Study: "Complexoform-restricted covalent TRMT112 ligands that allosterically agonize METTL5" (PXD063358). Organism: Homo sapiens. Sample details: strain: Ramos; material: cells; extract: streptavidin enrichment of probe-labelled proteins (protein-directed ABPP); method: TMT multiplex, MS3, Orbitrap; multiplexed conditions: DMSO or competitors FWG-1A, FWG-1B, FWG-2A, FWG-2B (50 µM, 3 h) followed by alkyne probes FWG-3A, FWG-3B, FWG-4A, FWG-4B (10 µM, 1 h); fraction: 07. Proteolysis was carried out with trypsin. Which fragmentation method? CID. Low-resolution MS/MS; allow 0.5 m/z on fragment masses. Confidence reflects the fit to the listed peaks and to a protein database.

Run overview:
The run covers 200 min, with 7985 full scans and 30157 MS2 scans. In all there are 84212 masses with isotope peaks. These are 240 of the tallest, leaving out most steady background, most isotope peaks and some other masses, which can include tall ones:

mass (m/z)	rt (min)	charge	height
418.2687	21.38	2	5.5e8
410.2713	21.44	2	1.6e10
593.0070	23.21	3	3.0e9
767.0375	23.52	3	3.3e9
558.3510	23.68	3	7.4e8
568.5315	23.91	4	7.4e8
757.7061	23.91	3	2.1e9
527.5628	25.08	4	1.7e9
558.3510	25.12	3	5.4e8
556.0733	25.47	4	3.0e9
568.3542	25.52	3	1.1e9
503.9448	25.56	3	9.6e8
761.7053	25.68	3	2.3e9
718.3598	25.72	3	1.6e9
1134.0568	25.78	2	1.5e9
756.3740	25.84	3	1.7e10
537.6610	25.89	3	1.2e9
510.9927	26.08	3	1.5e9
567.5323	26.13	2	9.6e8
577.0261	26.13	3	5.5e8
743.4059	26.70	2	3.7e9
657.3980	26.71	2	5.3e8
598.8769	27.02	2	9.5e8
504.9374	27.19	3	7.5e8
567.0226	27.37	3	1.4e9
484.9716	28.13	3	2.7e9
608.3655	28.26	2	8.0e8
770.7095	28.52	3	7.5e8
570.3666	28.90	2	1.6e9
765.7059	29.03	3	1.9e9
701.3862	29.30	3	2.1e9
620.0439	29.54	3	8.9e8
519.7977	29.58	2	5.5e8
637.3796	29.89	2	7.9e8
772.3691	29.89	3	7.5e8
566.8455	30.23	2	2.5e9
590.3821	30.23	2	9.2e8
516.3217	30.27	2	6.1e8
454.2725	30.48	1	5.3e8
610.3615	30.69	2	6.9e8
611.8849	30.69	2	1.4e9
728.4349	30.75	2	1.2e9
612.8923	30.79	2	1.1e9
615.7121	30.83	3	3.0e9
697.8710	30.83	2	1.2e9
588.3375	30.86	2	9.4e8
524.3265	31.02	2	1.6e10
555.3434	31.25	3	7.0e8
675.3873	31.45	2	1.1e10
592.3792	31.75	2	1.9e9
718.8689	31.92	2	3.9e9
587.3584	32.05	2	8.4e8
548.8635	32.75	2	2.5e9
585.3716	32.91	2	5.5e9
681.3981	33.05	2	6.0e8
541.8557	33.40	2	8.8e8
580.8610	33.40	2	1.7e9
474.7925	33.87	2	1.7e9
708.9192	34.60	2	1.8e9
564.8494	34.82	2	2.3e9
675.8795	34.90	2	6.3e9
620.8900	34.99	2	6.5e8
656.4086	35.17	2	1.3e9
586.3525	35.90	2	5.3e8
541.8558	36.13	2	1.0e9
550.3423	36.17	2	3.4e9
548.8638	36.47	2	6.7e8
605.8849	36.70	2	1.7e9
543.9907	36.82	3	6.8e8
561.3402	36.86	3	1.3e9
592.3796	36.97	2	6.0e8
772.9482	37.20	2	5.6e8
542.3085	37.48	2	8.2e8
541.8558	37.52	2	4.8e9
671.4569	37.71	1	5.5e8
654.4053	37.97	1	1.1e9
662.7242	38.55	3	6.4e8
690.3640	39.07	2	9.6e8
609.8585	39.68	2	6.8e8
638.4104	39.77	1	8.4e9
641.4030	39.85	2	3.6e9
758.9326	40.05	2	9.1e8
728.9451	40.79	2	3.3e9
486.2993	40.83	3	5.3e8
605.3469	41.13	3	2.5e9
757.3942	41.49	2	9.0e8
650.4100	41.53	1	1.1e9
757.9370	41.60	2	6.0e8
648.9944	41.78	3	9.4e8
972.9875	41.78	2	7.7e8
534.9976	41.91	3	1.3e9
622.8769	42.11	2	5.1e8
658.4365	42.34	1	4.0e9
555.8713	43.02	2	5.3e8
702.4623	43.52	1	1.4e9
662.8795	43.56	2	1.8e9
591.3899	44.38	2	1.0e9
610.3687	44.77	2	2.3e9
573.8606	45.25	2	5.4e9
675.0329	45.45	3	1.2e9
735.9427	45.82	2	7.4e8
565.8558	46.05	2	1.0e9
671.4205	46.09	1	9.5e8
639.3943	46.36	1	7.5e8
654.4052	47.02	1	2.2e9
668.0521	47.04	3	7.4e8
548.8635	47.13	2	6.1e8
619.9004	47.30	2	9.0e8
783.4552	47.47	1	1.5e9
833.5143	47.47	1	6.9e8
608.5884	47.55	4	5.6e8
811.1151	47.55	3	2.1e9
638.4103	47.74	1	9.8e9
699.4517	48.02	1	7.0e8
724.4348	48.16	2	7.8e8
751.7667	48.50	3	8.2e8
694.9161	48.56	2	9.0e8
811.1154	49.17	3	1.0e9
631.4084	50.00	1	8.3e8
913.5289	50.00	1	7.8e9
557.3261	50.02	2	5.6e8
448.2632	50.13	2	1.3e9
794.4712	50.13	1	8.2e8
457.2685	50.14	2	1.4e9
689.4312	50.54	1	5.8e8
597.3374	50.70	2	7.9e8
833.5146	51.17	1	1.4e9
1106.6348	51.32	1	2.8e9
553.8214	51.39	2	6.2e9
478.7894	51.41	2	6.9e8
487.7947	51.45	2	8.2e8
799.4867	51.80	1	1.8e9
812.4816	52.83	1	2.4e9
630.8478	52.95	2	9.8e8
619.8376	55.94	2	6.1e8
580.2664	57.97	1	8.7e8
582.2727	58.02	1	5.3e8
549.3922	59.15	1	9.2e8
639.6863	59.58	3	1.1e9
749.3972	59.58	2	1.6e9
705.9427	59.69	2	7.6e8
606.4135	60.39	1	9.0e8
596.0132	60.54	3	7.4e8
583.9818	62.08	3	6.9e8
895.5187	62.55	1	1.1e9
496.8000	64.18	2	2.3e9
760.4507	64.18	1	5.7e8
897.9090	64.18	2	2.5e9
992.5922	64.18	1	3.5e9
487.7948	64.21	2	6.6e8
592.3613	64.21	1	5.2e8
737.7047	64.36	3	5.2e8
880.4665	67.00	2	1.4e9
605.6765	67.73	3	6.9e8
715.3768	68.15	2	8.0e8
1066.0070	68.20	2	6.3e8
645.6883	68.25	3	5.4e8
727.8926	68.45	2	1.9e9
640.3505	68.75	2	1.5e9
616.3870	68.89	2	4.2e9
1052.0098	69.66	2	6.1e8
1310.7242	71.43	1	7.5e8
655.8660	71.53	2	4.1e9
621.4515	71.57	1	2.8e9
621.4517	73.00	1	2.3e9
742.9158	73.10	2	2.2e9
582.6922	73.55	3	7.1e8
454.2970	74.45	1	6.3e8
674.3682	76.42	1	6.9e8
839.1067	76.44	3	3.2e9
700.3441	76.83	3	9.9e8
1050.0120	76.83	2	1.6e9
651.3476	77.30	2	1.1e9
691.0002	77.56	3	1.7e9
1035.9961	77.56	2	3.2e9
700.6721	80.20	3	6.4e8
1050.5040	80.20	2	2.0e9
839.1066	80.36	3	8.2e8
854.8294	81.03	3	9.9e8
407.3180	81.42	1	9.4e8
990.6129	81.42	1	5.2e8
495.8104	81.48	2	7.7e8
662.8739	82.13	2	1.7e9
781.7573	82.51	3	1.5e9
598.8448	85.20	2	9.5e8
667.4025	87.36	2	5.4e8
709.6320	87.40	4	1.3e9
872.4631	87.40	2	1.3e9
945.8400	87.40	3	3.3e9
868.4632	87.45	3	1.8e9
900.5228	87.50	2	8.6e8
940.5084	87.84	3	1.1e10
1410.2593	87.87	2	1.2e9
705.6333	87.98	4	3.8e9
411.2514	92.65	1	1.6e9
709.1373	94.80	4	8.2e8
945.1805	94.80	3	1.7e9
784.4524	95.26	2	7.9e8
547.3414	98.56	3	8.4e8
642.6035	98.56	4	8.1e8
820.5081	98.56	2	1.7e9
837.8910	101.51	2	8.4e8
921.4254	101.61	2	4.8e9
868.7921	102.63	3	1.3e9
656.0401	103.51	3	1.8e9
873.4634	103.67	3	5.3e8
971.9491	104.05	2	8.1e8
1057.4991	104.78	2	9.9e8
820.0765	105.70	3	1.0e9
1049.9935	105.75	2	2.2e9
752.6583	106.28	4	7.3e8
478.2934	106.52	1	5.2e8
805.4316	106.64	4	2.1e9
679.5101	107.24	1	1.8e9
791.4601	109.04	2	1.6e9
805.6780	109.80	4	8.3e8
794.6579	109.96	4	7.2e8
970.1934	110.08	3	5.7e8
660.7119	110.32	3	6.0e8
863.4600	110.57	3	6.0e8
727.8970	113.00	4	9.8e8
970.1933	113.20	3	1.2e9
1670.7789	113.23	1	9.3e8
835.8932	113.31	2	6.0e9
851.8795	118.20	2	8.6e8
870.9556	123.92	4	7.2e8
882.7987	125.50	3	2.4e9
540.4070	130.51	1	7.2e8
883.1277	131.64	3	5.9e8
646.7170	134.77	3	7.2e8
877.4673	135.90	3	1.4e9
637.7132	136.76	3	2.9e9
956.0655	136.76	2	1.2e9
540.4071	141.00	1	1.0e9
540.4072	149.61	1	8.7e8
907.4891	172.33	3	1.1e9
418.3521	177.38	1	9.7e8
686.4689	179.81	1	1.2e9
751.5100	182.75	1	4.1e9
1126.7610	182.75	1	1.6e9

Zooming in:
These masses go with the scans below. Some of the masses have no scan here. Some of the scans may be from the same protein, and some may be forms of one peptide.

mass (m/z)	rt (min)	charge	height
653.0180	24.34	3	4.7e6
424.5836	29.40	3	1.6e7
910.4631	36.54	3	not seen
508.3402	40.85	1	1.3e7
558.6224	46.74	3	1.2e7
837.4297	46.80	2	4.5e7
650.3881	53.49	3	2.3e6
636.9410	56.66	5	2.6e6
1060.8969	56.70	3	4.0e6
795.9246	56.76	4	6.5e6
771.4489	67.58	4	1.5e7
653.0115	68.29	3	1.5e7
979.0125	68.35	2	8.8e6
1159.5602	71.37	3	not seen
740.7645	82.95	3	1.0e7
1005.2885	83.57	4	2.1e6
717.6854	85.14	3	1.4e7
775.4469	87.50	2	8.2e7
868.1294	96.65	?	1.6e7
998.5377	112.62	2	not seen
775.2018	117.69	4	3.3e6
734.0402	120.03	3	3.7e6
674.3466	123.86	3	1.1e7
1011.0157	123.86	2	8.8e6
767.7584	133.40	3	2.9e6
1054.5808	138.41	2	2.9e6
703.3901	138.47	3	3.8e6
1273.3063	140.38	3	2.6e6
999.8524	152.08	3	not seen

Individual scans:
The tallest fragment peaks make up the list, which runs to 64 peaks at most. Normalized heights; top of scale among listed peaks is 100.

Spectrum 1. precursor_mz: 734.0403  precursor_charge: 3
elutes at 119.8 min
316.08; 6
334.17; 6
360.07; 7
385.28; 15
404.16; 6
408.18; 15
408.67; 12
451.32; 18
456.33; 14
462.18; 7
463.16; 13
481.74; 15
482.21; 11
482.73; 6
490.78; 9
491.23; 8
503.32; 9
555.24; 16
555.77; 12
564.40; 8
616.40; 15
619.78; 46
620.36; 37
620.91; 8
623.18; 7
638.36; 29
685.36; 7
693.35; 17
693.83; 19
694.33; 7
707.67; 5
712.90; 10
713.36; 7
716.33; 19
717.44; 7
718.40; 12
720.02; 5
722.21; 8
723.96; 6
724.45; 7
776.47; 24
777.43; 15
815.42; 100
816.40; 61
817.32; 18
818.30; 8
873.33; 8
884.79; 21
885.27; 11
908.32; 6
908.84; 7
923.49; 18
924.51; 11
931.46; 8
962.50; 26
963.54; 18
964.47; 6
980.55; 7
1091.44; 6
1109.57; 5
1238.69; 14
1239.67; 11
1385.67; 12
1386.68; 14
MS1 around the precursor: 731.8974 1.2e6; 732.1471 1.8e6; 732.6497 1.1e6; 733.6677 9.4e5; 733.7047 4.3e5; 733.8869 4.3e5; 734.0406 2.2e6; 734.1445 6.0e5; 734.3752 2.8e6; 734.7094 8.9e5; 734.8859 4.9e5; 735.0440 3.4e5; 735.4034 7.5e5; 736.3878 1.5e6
Possible identities:
1. [TMTpro]-VVLC[Carbamidomethyl]FGEEFPDM[Oxidation]APLR [99%]
Peak annotations:
y3 385.28
b1 404.16
y7^2 408.18
y4 456.33
y8^2 481.74
b6^2 490.78
b2 503.32
b3 616.40
b8^2 619.78
b9^2 693.83
y12^2 712.90
y6 718.40
b4 776.47
b4 isotope 777.43
y7 815.42
y7 isotope 816.40
b12^2 873.33
b5 923.49
b5 isotope 924.51
y8 962.50
y8 isotope 963.54
b6 980.55
y9 1091.44
b7 1109.57
b8 1238.69
b8 isotope 1239.67
b9 1385.67

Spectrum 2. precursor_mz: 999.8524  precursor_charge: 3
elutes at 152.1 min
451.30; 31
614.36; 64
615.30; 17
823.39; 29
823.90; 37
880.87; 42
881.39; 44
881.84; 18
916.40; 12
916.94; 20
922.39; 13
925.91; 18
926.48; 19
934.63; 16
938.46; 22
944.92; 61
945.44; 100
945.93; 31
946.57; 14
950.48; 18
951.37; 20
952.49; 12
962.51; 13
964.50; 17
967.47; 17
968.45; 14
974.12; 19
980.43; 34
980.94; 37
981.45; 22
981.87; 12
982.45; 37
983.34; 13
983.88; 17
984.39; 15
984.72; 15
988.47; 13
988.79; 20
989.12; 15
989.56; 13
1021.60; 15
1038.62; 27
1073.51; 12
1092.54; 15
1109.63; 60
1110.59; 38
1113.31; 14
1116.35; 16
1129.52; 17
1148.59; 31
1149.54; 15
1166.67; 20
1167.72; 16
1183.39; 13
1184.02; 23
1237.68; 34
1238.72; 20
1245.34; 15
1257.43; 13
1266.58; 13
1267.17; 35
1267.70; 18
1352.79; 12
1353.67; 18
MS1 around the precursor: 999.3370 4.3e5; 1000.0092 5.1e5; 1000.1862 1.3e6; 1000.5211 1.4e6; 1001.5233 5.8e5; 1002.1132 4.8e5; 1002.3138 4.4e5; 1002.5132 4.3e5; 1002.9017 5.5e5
Possible identities:
1. NNSVVQVLLAAGADPNLGDDFSSVYK[TMTpro] [90%]
Peak annotations:
y1 451.30
y2 614.36
y2 isotope 615.30
y12^2 823.39
y13^2 881.39
y14^2 916.94
y15^2 945.44
b9-NH3 950.48
b9 967.47
y16^2 980.94
b20^2 982.45
b10-NH3 1021.60
b10 1038.62
b11 1109.63
b11 isotope 1110.59
b12-H2O 1148.59
b12 1166.67
b12 isotope 1167.72
b13 1237.68
b13 isotope 1238.72
b14 1352.79

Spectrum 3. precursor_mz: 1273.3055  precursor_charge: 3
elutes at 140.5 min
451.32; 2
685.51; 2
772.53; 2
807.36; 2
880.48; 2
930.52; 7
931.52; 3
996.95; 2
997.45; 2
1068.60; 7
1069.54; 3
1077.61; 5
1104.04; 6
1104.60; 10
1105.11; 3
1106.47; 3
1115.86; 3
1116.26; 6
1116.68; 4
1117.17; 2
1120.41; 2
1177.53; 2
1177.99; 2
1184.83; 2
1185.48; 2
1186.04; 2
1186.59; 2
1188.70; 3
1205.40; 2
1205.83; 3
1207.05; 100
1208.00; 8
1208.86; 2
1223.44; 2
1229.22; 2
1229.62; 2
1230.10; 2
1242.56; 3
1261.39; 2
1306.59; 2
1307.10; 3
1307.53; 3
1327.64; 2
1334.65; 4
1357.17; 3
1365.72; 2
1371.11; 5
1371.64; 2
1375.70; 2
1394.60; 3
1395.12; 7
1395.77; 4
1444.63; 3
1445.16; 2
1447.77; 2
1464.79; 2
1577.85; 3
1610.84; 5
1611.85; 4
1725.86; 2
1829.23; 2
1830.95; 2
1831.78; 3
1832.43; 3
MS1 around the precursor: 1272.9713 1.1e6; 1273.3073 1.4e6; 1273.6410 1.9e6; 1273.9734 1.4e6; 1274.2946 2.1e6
Possible identities:
1. [TMTpro]-EESFRDPAEVLGTGAEVDYLEQFGTSSFK[TMTpro] selected as M+1 [99%]
Peak annotations:
y1 451.32
y4 772.53
y6 930.52
y6 isotope 931.52
b6 1068.60
b6 isotope 1069.54
y7 1077.61
b18^2 1104.04
b19^2 1186.04
y8-NH3 1188.70
y9 1334.65
b10 1464.79
b11 1577.85
y11 1610.84
y11 isotope 1611.85
y12 1725.86

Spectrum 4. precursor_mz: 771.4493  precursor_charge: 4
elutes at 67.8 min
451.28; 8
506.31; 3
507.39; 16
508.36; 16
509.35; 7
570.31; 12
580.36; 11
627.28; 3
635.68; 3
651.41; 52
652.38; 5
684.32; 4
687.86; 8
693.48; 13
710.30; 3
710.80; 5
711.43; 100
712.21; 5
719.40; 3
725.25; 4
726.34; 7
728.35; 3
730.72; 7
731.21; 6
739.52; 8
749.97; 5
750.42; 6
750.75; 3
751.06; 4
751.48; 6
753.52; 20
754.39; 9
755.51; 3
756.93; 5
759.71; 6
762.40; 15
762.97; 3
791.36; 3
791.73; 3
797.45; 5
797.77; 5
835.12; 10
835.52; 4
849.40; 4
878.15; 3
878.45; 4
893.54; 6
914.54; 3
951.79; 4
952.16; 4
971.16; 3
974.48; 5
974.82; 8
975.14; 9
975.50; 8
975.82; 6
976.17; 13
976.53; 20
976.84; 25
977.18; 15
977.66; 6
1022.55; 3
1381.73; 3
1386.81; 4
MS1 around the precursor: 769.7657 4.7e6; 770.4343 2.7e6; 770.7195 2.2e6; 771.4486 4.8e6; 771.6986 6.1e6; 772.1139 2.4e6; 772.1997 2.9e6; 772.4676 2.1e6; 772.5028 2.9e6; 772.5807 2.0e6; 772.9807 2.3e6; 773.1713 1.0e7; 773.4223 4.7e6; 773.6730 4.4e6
Possible identities:
1. [TMTpro]-K[TMTpro]LNYEENK[TMTpro]EESLLEK[TMTpro] [90%]
Peak annotations:
y1 451.28
y2 580.36
b9^3 687.86
y3 693.48
b7^2 750.42
b13^3 835.12
y5 893.54

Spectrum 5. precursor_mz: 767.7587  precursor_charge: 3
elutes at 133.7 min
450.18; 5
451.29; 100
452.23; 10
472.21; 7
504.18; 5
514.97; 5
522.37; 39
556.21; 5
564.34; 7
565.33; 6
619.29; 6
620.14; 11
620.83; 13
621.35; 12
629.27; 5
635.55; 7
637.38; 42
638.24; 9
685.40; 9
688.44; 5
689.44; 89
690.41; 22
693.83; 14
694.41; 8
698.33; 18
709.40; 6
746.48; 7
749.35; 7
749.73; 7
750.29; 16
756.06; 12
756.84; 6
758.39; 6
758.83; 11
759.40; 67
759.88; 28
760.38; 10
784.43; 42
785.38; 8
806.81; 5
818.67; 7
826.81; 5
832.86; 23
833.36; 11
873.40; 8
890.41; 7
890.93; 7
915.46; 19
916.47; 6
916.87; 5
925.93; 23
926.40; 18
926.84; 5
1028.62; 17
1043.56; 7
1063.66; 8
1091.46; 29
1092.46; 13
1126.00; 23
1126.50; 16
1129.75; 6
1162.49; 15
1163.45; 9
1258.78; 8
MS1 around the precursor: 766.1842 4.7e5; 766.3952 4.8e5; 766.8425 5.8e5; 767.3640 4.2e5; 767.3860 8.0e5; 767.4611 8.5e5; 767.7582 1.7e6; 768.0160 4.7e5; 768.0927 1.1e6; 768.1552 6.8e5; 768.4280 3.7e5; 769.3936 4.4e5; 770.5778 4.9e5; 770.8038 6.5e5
Possible identities:
1. [TMTpro]-ALTVPELTQ[Deamidated]QMFDAK[TMTpro] [80%]
2. [TMTpro]-ALTVPELTQQ[Deamidated]MFDAK[TMTpro] [15%]
Positional isomers that this scan does not fully resolve.
Peak annotations for the first candidate:
y1 451.29
y1 isotope 452.23
b7^2 514.97
y2 522.37
y3-H2O 619.29
b9-H2O^2 620.83
y3 637.38
y3 isotope 638.24
b4 689.44
b4 isotope 690.41
y9^2 or b10^2 693.83
y10-H2O^2 749.35
y10^2 758.83
b11^2 759.40
y4 784.43
y4 isotope 785.38
y11^2 806.81
b12^2 832.86
b13^2 890.41
y5 915.46
y5 isotope 916.47
b14^2 925.93
b7 1028.62
y6 1043.56
b8 1129.75
b9 1258.78

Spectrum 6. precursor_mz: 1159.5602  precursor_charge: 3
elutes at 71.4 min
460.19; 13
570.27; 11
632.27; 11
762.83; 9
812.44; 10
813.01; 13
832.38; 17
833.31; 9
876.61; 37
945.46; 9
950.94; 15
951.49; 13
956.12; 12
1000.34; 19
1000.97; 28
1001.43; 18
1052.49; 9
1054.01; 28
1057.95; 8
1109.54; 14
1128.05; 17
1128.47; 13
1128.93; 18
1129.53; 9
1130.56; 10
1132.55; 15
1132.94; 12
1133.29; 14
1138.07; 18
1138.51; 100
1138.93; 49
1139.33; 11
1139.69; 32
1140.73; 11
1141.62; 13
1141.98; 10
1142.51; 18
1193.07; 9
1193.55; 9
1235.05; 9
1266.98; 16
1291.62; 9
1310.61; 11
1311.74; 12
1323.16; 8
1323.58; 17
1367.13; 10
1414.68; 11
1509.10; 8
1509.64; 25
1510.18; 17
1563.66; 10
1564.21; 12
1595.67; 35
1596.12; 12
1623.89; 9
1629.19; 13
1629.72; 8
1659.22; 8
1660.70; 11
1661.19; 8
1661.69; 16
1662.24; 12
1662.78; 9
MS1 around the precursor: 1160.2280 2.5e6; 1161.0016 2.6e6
Possible identities:
1. [TMTpro]-SWK[TMTpro]EPC[Carbamidomethyl]QVQSC[Carbamidomethyl]QEEM[Oxidation]ISLGDGDIR [99%]
Peak annotations:
y4 460.19
b4^2 570.27
y6 632.27
b7^2 762.83
b8^2 812.44
y8 832.38
y8 isotope 833.31
b9^2 876.61
y9 945.46
b11^2 1000.34
b13^2 1128.93
b14^2 1193.07
b15^2 1266.98
b16^2 1323.58
b17^2 1367.13
b20^2 1509.64
b22^2 1595.67
b8 1623.89

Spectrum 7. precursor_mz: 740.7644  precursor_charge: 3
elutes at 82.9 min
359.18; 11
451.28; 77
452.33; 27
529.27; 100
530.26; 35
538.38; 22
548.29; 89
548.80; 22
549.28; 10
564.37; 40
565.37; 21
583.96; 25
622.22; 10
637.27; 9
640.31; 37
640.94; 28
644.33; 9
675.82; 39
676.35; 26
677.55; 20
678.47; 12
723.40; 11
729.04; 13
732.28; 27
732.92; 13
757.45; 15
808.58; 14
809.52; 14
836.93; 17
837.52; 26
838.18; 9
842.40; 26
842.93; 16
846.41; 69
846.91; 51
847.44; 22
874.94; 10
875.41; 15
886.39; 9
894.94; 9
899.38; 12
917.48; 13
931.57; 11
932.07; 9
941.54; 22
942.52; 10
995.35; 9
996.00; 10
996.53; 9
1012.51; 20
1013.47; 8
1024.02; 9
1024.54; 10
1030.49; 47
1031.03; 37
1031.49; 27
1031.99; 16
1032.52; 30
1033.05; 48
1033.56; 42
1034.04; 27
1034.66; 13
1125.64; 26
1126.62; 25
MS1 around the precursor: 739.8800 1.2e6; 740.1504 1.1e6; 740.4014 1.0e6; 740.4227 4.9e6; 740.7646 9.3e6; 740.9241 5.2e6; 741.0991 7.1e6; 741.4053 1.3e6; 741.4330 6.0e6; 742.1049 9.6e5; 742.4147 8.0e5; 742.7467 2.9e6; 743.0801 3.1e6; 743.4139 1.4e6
Possible identities:
1. [TMTpro]-QDK[TMTpro]DAIAILDGIPSR [99%]
Peak annotations:
y3 359.18
y5 529.27
y5 isotope 530.26
b2 548.29
b5^2 583.96
b6^2 640.31
y6 644.33
b7^2 675.82
y7 757.45
y13^2 836.93
b10^2 846.41
b11^2 874.94
b12^2 931.57
y9 941.54
y9 isotope 942.52
y11 1125.64

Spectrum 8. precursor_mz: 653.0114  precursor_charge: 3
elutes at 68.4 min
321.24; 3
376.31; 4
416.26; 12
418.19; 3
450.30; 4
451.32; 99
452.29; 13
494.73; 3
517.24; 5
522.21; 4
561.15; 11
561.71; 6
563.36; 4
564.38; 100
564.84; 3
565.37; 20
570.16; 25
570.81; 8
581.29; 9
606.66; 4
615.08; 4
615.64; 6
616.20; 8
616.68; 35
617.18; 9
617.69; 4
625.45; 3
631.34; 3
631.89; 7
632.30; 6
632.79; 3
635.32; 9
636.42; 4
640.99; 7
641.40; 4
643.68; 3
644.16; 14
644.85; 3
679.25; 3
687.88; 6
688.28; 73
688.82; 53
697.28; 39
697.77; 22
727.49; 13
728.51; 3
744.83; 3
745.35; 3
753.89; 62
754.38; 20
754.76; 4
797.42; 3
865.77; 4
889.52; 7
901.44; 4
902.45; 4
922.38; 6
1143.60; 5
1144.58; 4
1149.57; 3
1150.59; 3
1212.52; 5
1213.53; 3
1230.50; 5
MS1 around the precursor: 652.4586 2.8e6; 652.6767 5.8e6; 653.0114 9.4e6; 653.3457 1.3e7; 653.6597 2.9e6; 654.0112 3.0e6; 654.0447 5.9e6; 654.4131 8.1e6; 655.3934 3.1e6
Possible identities:
1. [TMTpro]-EFM[Oxidation]ANTESYLK[TMTpro] [99%]
Peak annotations:
y1 451.32
y1 isotope 452.29
y2 564.38
b2 581.29
b8^2 616.20
b9-H2O^2 688.28
y9^2 688.82
b9^2 697.28
y3 727.49
b10^2 753.89
y4-NH3 797.42
b7 1143.60
b7 isotope 1144.58
b8 1230.50

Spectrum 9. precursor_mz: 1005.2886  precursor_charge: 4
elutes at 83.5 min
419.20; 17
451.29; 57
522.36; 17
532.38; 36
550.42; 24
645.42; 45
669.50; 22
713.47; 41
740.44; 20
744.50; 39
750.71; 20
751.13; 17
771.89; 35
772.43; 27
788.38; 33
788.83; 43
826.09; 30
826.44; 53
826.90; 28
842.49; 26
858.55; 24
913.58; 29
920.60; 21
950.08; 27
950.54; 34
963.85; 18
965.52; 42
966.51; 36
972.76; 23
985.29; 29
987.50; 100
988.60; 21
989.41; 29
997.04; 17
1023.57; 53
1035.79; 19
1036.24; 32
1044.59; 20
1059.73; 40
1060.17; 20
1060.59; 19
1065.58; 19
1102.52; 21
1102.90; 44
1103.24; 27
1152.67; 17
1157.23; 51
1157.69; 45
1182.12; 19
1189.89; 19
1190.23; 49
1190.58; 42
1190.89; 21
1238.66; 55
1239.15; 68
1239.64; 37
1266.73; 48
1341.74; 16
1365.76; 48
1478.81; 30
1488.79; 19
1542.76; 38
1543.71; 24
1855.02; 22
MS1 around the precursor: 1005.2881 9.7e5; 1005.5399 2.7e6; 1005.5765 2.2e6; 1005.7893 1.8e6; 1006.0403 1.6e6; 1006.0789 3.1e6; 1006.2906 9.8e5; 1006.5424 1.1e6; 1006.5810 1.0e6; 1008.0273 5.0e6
Possible identities:
1. [TMTpro]-TLTSQDDK[TMTpro]PLNYGHALLPGEGAAM[Oxidation]AEYVK[TMTpro] [98%]
Peak annotations:
y1 451.29
y2-H2O 532.38
y2 550.42
y3 713.47
b15^3 751.13
y12^2 771.89
b16^3 788.83
b17^3 826.44
y4 842.49
b18^3 858.55
y5 913.58
y15^2 920.60
b6 950.54
y22^3 985.29
y16^2 989.41
y23^3 1023.57
b24^3 1036.24
b25^3 1059.73
b7 1065.58
b26^3 1102.90
b27^3 1157.23
b16^2 1182.12
b28^3 1190.23
b17^2 1239.15
y12 1542.76
y12 isotope 1543.71

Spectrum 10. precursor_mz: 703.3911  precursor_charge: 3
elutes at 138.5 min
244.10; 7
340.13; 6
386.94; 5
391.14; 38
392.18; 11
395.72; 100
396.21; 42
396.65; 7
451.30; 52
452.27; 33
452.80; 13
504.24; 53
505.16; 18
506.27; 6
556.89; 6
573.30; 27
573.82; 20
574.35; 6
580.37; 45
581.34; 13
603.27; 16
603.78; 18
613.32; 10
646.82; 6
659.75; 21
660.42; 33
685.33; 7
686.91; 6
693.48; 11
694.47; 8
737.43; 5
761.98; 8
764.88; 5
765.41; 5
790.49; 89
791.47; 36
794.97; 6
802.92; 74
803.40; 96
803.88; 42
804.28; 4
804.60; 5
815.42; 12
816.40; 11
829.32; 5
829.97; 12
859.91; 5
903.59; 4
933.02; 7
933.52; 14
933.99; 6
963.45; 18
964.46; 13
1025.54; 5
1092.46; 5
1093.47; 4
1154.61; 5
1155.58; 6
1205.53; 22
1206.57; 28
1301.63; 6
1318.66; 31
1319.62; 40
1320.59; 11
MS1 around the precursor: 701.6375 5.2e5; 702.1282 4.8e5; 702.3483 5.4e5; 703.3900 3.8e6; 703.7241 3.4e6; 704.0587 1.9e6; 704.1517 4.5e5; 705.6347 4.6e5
Possible identities:
1. NEFIPTNFEILPLEK[TMTpro] [99%]
Peak annotations:
b2 244.10
b3 391.14
b3 isotope 392.18
y4^2 395.72
y1 451.30
b4 504.24
b4 isotope 505.16
y7^2 573.82
y2 580.37
y2 isotope 581.34
b10^2 603.78
y8^2 646.82
b11^2 659.75
b6-NH3 685.33
y3 693.48
b13^2 764.88
y4 790.49
y4 isotope 791.47
y11^2 803.40
b14^2 829.32
y5 903.59
y13^2 933.52
b8 963.45
b8 isotope 964.46
b9 1092.46
b10 1205.53
b11-NH3 1301.63
b11 1318.66

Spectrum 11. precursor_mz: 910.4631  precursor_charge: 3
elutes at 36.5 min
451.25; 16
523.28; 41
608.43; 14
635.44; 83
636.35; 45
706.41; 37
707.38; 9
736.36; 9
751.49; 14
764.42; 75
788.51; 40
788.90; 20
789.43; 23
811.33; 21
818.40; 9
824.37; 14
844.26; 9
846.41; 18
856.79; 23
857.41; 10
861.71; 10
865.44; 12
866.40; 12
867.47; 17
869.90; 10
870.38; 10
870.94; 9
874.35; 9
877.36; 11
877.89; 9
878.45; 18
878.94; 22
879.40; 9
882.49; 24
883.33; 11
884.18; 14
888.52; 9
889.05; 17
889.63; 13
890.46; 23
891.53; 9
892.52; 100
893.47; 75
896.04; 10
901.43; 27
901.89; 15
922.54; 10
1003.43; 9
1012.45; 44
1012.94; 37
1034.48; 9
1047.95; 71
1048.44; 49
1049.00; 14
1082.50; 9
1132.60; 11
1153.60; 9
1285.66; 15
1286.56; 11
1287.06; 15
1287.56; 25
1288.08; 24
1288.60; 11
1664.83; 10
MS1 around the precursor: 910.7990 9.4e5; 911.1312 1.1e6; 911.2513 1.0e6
Possible identities:
1. [TMTpro]-AGVRPSSSGSAWEAC[Carbamidomethyl]SEAPSK[TMTpro] [90%]
Peak annotations:
y1 451.25
y3 635.44
y3 isotope 636.35
y4 706.41
y4 isotope 707.38
b13^2 788.90
y5-NH3 818.40
b14^2 824.37
y6 922.54
b17-H2O^2 1003.43
b17^2 1012.45
b18^2 1047.95
y7 1082.50
y8 1153.60

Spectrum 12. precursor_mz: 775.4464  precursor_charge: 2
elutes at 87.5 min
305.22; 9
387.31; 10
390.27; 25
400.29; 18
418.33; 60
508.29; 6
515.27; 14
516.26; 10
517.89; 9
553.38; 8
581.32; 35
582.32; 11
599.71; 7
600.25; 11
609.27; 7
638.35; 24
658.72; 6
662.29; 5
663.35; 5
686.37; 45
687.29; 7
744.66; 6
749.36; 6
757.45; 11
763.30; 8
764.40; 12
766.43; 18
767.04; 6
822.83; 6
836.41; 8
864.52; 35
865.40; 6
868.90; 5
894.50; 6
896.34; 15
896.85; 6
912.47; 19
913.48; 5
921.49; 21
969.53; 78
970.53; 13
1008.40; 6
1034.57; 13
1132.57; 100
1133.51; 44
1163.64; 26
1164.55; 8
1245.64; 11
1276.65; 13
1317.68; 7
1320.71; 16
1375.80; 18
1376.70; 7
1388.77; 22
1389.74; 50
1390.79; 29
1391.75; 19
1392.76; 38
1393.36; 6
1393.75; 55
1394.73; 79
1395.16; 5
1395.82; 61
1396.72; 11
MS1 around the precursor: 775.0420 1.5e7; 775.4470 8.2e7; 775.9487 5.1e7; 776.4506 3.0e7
Possible identities:
1. [TMTpro]-LYGPEGLELVR [99%]
Peak annotations:
y3 387.31
a1 390.27
b1 418.33
y4 516.26
a2 553.38
b2 581.32
b2 isotope 582.32
b3 638.35
y6 686.37
y6 isotope 687.29
precursor-H2O^2 766.43
b5 864.52
b5 isotope 865.40
y8-H2O 894.50
y8 912.47
y8 isotope 913.48
b6 921.49
y9 969.53
y9 isotope 970.53
b7 1034.57
y10 1132.57
y10 isotope 1133.51
b8 1163.64
b8 isotope 1164.55
b9 1276.65
b10 1375.80
b10 isotope 1376.70

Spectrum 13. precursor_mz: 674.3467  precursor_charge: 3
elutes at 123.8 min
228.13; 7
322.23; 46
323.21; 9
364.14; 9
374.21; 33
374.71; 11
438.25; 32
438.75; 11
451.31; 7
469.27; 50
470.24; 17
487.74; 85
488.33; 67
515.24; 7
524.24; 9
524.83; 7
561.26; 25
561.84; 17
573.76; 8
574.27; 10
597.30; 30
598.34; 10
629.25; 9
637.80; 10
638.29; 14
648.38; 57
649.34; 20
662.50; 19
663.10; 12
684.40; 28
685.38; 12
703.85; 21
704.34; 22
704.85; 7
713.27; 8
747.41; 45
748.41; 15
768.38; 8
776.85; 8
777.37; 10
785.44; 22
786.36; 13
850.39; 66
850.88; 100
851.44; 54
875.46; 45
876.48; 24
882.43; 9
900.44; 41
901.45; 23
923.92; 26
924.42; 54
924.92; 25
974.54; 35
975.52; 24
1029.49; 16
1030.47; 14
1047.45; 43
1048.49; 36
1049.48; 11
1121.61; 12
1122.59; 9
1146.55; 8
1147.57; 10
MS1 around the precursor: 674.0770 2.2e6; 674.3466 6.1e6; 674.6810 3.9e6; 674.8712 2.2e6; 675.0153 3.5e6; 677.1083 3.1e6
Possible identities:
1. [TMTpro]-DEVVQVFDTSQFFR [99%]
Peak annotations:
y2 322.23
y3 469.27
y3 isotope 470.24
y8-H2O^2 515.24
y8^2 524.24
b7^2 561.26
y9^2 574.27
y4 597.30
y4 isotope 598.34
y10^2 638.29
b3 648.38
b3 isotope 649.34
y5 684.40
y5 isotope 685.38
b10-H2O^2 703.85
b10^2 713.27
b4 747.41
b4 isotope 748.41
b11^2 777.37
y6 785.44
y6 isotope 786.36
b12^2 850.88
b5 875.46
b5 isotope 876.48
y7-H2O 882.43
y7 900.44
y7 isotope 901.45
b13^2 924.42
b6 974.54
b6 isotope 975.52
y8-H2O 1029.49
y8 1047.45
y8 isotope 1048.49
b7 1121.61
b7 isotope 1122.59
y9 1146.55

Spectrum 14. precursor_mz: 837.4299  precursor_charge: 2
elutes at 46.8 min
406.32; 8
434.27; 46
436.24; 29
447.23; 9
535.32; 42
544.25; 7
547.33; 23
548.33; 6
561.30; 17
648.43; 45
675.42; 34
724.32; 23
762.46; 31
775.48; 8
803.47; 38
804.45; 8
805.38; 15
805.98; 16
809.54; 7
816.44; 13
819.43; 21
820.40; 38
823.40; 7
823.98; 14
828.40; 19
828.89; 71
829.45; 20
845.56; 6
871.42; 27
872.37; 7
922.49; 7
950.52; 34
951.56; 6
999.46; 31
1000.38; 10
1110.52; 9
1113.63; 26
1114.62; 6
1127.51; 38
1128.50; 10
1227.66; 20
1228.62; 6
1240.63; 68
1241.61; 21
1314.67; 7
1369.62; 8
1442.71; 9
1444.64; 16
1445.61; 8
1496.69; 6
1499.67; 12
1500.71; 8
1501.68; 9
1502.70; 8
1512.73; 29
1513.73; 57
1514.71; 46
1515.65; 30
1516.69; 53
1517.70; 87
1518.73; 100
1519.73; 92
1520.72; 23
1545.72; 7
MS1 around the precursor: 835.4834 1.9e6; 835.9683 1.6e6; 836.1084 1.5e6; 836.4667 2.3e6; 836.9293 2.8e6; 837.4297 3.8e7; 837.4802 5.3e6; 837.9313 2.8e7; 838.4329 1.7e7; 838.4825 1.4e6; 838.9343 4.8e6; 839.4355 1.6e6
Possible identities:
1. [TMTpro]-ELQQFYNSQGR [99%]
Peak annotations:
a1 406.32
b1 434.27
y7^2 436.24
y4 447.23
y5-NH3 544.25
b2 547.33
b2 isotope 548.33
y5 561.30
b3 675.42
y6 724.32
a4 775.48
b4 803.47
b4 isotope 804.45
precursor-H2O^2 828.89
y7 871.42
y7 isotope 872.37
a5 922.49
b5 950.52
b5 isotope 951.56
y8 999.46
y8 isotope 1000.38
y9-NH3 1110.52
b6 1113.63
b6 isotope 1114.62
y9 1127.51
y9 isotope 1128.50
b7 1227.66
b7 isotope 1228.62
y10 1240.63
y10 isotope 1241.61
b8 1314.67
b9 1442.71
b10 1499.67
b10 isotope 1500.71

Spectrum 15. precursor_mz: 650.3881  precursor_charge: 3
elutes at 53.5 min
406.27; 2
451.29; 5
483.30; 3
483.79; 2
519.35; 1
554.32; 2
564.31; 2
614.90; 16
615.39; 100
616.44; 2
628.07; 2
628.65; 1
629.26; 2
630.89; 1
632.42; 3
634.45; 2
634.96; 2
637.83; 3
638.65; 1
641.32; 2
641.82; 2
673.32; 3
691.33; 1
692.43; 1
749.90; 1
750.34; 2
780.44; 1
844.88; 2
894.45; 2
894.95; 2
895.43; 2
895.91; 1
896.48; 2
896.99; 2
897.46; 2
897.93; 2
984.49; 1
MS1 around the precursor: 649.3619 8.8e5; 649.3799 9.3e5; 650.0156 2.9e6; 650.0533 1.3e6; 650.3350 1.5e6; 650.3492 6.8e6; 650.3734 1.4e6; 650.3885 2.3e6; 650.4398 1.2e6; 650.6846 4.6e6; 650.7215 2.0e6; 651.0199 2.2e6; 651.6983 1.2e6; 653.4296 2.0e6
Possible identities: no confident match

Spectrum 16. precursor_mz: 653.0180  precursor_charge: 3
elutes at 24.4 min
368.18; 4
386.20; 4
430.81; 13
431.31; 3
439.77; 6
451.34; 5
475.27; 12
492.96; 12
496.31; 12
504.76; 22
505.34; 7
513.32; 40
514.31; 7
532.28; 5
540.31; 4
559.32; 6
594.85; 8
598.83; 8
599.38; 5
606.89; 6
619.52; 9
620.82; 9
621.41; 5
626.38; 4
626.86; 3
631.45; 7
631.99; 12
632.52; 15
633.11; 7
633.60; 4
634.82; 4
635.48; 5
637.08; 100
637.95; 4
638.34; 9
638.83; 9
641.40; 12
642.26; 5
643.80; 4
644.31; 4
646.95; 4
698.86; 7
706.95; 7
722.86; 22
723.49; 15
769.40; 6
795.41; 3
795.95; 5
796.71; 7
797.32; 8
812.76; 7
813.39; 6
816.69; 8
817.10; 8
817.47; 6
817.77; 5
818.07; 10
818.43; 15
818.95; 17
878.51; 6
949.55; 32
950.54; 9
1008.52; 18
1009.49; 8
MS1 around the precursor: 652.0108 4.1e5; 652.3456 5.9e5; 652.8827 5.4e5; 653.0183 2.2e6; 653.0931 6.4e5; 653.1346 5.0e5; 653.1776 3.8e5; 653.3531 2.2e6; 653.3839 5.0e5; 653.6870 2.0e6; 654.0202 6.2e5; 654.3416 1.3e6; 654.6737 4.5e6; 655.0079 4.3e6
Possible identities:
1. [TMTpro]-QLSSSAAPAAQQPPGSR [90%]
Peak annotations:
y10^2 504.76
y5 513.32
y5 isotope 514.31
y11^2 540.31
b10^2 594.85
y13^2 619.52
y6 641.40
y6 isotope 642.26
b12^2 722.86
y7 769.40
b6 878.51
b7 949.55
b7 isotope 950.54
y10 1008.52
y10 isotope 1009.49

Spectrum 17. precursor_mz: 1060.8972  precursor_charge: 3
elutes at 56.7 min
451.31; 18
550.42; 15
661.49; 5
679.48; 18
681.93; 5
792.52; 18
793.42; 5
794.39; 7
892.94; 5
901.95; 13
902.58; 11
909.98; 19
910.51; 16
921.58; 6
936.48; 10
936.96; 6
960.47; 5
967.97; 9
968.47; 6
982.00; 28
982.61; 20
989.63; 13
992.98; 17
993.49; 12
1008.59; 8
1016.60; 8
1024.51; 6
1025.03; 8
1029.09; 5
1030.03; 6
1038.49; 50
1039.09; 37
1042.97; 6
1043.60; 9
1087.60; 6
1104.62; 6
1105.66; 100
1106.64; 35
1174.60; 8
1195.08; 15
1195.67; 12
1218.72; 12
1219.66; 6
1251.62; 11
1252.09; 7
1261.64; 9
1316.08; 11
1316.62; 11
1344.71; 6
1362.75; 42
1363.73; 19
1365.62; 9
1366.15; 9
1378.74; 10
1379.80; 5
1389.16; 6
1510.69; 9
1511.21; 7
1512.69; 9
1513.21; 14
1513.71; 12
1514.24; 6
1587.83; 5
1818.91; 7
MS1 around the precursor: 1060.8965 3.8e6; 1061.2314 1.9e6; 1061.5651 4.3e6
Possible identities:
1. [TMTpro]-VRPSTGNSASTPQSQC[Carbamidomethyl]LPSEIEVK[TMTpro] [99%]
Peak annotations:
y1 451.31
y2 550.42
y3-H2O 661.49
y3 679.48
b11^2 681.93
y4 792.52
y4 isotope 793.42
b13^2 794.39
b15-H2O^2 892.94
b15^2 901.95
b6 902.58
y13^2 909.98
y5 921.58
y14^2 960.47
b16^2 982.00
y6 1008.59
b7 1016.60
b17^2 1038.49
y7 1105.66
y7 isotope 1106.64
b9 1174.60
b20^2 1195.08
y8 1218.72
y8 isotope 1219.66
b21^2 1251.62
b10 1261.64
b22^2 1316.62
b11-H2O 1344.71
b11 1362.75
b11 isotope 1363.73
b23^2 1366.15
y9 1378.74
y9 isotope 1379.80
y23^2 1389.16
b13 1587.83
y13 1818.91

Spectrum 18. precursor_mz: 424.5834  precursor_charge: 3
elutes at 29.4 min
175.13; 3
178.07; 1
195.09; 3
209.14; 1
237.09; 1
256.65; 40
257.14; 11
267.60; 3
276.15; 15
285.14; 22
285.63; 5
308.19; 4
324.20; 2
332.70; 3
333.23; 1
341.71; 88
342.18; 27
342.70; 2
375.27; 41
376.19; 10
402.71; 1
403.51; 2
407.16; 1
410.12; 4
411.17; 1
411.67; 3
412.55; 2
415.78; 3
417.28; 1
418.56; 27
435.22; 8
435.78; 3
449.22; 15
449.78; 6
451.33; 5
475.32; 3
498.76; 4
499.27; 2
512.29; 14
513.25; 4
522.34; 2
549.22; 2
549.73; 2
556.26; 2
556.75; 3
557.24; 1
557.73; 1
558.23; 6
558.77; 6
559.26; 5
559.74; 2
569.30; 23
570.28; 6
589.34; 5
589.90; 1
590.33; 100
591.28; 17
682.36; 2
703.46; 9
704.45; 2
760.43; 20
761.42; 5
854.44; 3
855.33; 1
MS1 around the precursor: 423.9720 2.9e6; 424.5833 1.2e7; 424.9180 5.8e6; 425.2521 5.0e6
Possible identities:
1. [TMTpro]-IGDLGHVTR [99%]
Peak annotations:
y1 175.13
y4^2 256.65
y2 276.15
y5^2 285.14
y6^2 341.71
y3 375.27
y3 isotope 376.19
b6^2 449.22
b2 475.32
b7^2 498.76
y4 512.29
y4 isotope 513.25
b8^2 549.22
y5 569.30
y5 isotope 570.28
b3 590.33
b3 isotope 591.28
y6 682.36
b4 703.46
b4 isotope 704.45
b5 760.43
b5 isotope 761.42
y8 854.44
y8 isotope 855.33

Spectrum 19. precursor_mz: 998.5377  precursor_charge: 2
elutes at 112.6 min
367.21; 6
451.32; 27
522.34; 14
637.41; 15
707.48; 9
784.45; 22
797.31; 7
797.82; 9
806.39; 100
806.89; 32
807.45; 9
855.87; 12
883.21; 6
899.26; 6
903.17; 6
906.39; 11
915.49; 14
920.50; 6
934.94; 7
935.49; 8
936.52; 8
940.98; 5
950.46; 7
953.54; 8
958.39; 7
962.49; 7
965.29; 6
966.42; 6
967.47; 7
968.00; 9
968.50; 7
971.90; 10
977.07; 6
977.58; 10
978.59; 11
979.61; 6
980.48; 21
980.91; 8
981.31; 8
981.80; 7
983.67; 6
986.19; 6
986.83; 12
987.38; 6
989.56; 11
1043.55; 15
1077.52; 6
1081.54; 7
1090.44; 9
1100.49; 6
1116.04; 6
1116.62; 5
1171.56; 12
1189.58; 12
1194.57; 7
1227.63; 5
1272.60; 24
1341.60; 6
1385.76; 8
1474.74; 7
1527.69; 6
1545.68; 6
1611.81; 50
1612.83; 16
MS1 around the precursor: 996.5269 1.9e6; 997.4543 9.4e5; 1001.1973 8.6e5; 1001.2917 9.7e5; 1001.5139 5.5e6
Possible identities:
1. ALTVPELTQQMFDAK[TMTpro] [99%]
Peak annotations:
b4-H2O 367.21
y1 451.32
y2 522.34
y3 637.41
y4 784.45
y11^2 806.39
y12^2 855.87
y13^2 906.39
y5 915.49
b9-H2O 935.49
b9-NH3 936.52
b9 953.54
precursor-H2O^2 989.56
y6 1043.55
b10 1081.54
y7 1171.56
b11-H2O 1194.57
y8 1272.60
b12-H2O 1341.60
y9 1385.76
b13 1474.74
b14-H2O 1527.69
b14 1545.68
y11 1611.81
y11 isotope 1612.83

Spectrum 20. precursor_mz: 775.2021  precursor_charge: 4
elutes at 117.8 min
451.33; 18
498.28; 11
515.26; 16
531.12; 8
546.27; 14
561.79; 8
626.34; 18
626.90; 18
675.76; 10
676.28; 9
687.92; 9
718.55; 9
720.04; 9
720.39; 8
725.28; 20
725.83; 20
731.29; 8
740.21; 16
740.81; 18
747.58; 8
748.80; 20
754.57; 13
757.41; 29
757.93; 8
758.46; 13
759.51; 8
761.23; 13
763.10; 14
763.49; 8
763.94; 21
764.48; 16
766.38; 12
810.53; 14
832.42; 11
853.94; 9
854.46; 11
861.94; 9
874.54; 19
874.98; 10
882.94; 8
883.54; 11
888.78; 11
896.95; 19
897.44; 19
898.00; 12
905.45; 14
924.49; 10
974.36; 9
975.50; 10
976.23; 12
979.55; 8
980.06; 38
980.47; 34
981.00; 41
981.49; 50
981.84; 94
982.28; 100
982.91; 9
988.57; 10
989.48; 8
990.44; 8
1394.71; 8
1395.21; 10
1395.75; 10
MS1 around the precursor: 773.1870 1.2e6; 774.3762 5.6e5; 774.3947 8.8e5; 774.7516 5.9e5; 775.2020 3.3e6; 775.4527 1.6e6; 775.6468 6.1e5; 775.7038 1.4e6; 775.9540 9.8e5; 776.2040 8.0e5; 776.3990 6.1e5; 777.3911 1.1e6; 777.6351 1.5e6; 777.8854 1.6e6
Possible identities:
1. [TMTpro]-EK[TMTpro]QQEVEAITLELEELK[TMTpro]R [99%]
Peak annotations:
b4^2 561.79
b5^2 626.34
y3 720.39
b9^2 or y4-NH3 832.42
y13^2 924.49
y14-NH3^2 or y14-H2O^2 980.06
y14^2 988.57

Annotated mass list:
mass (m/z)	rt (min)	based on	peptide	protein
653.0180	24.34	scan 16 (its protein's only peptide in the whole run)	[TMTpro]-QLSSSAAPAAQQPPGSR	TPCN1 (rests on one peptide)
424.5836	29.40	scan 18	[TMTpro]-IGDLGHVTR	WEE1
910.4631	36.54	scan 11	[TMTpro]-AGVRPSSSGSAWEAC[Carbamidomethyl]SEAPSK[TMTpro]	GTF3C1
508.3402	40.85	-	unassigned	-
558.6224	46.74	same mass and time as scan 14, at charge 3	[TMTpro]-ELQQFYNSQGR	IRF8
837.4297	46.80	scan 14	[TMTpro]-ELQQFYNSQGR	IRF8
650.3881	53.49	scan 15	unassigned	-
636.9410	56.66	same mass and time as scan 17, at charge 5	[TMTpro]-VRPSTGNSASTPQSQC[Carbamidomethyl]LPSEIEVK[TMTpro]	ANAPC7
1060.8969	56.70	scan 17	[TMTpro]-VRPSTGNSASTPQSQC[Carbamidomethyl]LPSEIEVK[TMTpro]	ANAPC7
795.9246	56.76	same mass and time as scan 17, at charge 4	[TMTpro]-VRPSTGNSASTPQSQC[Carbamidomethyl]LPSEIEVK[TMTpro]	ANAPC7
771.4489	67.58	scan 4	[TMTpro]-K[TMTpro]LNYEENK[TMTpro]EESLLEK[TMTpro]	SMC2
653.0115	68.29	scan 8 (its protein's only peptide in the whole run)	[TMTpro]-EFM[Oxidation]ANTESYLK[TMTpro]	GINS4 (rests on one peptide)
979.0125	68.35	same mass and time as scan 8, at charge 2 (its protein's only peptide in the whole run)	[TMTpro]-EFM[Oxidation]ANTESYLK[TMTpro]	GINS4 (rests on one peptide)
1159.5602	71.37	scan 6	[TMTpro]-SWK[TMTpro]EPC[Carbamidomethyl]QVQSC[Carbamidomethyl]QEEM[Oxidation]ISLGDGDIR	NCAPH
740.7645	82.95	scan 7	[TMTpro]-QDK[TMTpro]DAIAILDGIPSR	ANAPC7
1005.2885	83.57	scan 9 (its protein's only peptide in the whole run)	[TMTpro]-TLTSQDDK[TMTpro]PLNYGHALLPGEGAAM[Oxidation]AEYVK[TMTpro]	NKAP (rests on one peptide)
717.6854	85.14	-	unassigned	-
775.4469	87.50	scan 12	[TMTpro]-LYGPEGLELVR	IRF8
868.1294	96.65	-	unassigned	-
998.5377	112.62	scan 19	ALTVPELTQQMFDAK[TMTpro]	TUBB4B (or a close relative)
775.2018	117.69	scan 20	[TMTpro]-EK[TMTpro]QQEVEAITLELEELK[TMTpro]R	SMC2
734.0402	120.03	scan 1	[TMTpro]-VVLC[Carbamidomethyl]FGEEFPDM[Oxidation]APLR	IRF8
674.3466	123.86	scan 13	[TMTpro]-DEVVQVFDTSQFFR	IRF8
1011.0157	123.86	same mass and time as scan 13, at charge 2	[TMTpro]-DEVVQVFDTSQFFR	IRF8
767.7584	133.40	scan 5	[TMTpro]-ALTVPELTQ[Deamidated]QMFDAK[TMTpro] (site uncertain)	TUBB4B (or a close relative)
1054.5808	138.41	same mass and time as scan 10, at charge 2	NEFIPTNFEILPLEK[TMTpro]	IDE
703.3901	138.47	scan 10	NEFIPTNFEILPLEK[TMTpro]	IDE
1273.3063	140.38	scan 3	[TMTpro]-EESFRDPAEVLGTGAEVDYLEQFGTSSFK[TMTpro] selected as M+1	TACC3
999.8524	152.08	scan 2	NNSVVQVLLAAGADPNLGDDFSSVYK[TMTpro]	CLPB (or a close relative)

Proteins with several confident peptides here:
- Scans 1, 12, 13 and 14: 4 peptides of Interferon regulatory factor 8 (IRF8, Q02556). These scans cover residues 241-251, 316-340 and 346-361 of its 426 residues.
- Scans 4 and 20: 2 peptides of Structural maintenance of chromosomes protein 2 (SMC2, O95347). These scans cover residues 467-481 and 814-831 of its 1197 residues.
- Scans 7 and 17: 2 peptides of Anaphase-promoting complex subunit 7 (ANAPC7, Q9UJX3). These scans cover residues 82-105 and 117-131 of its 565 residues.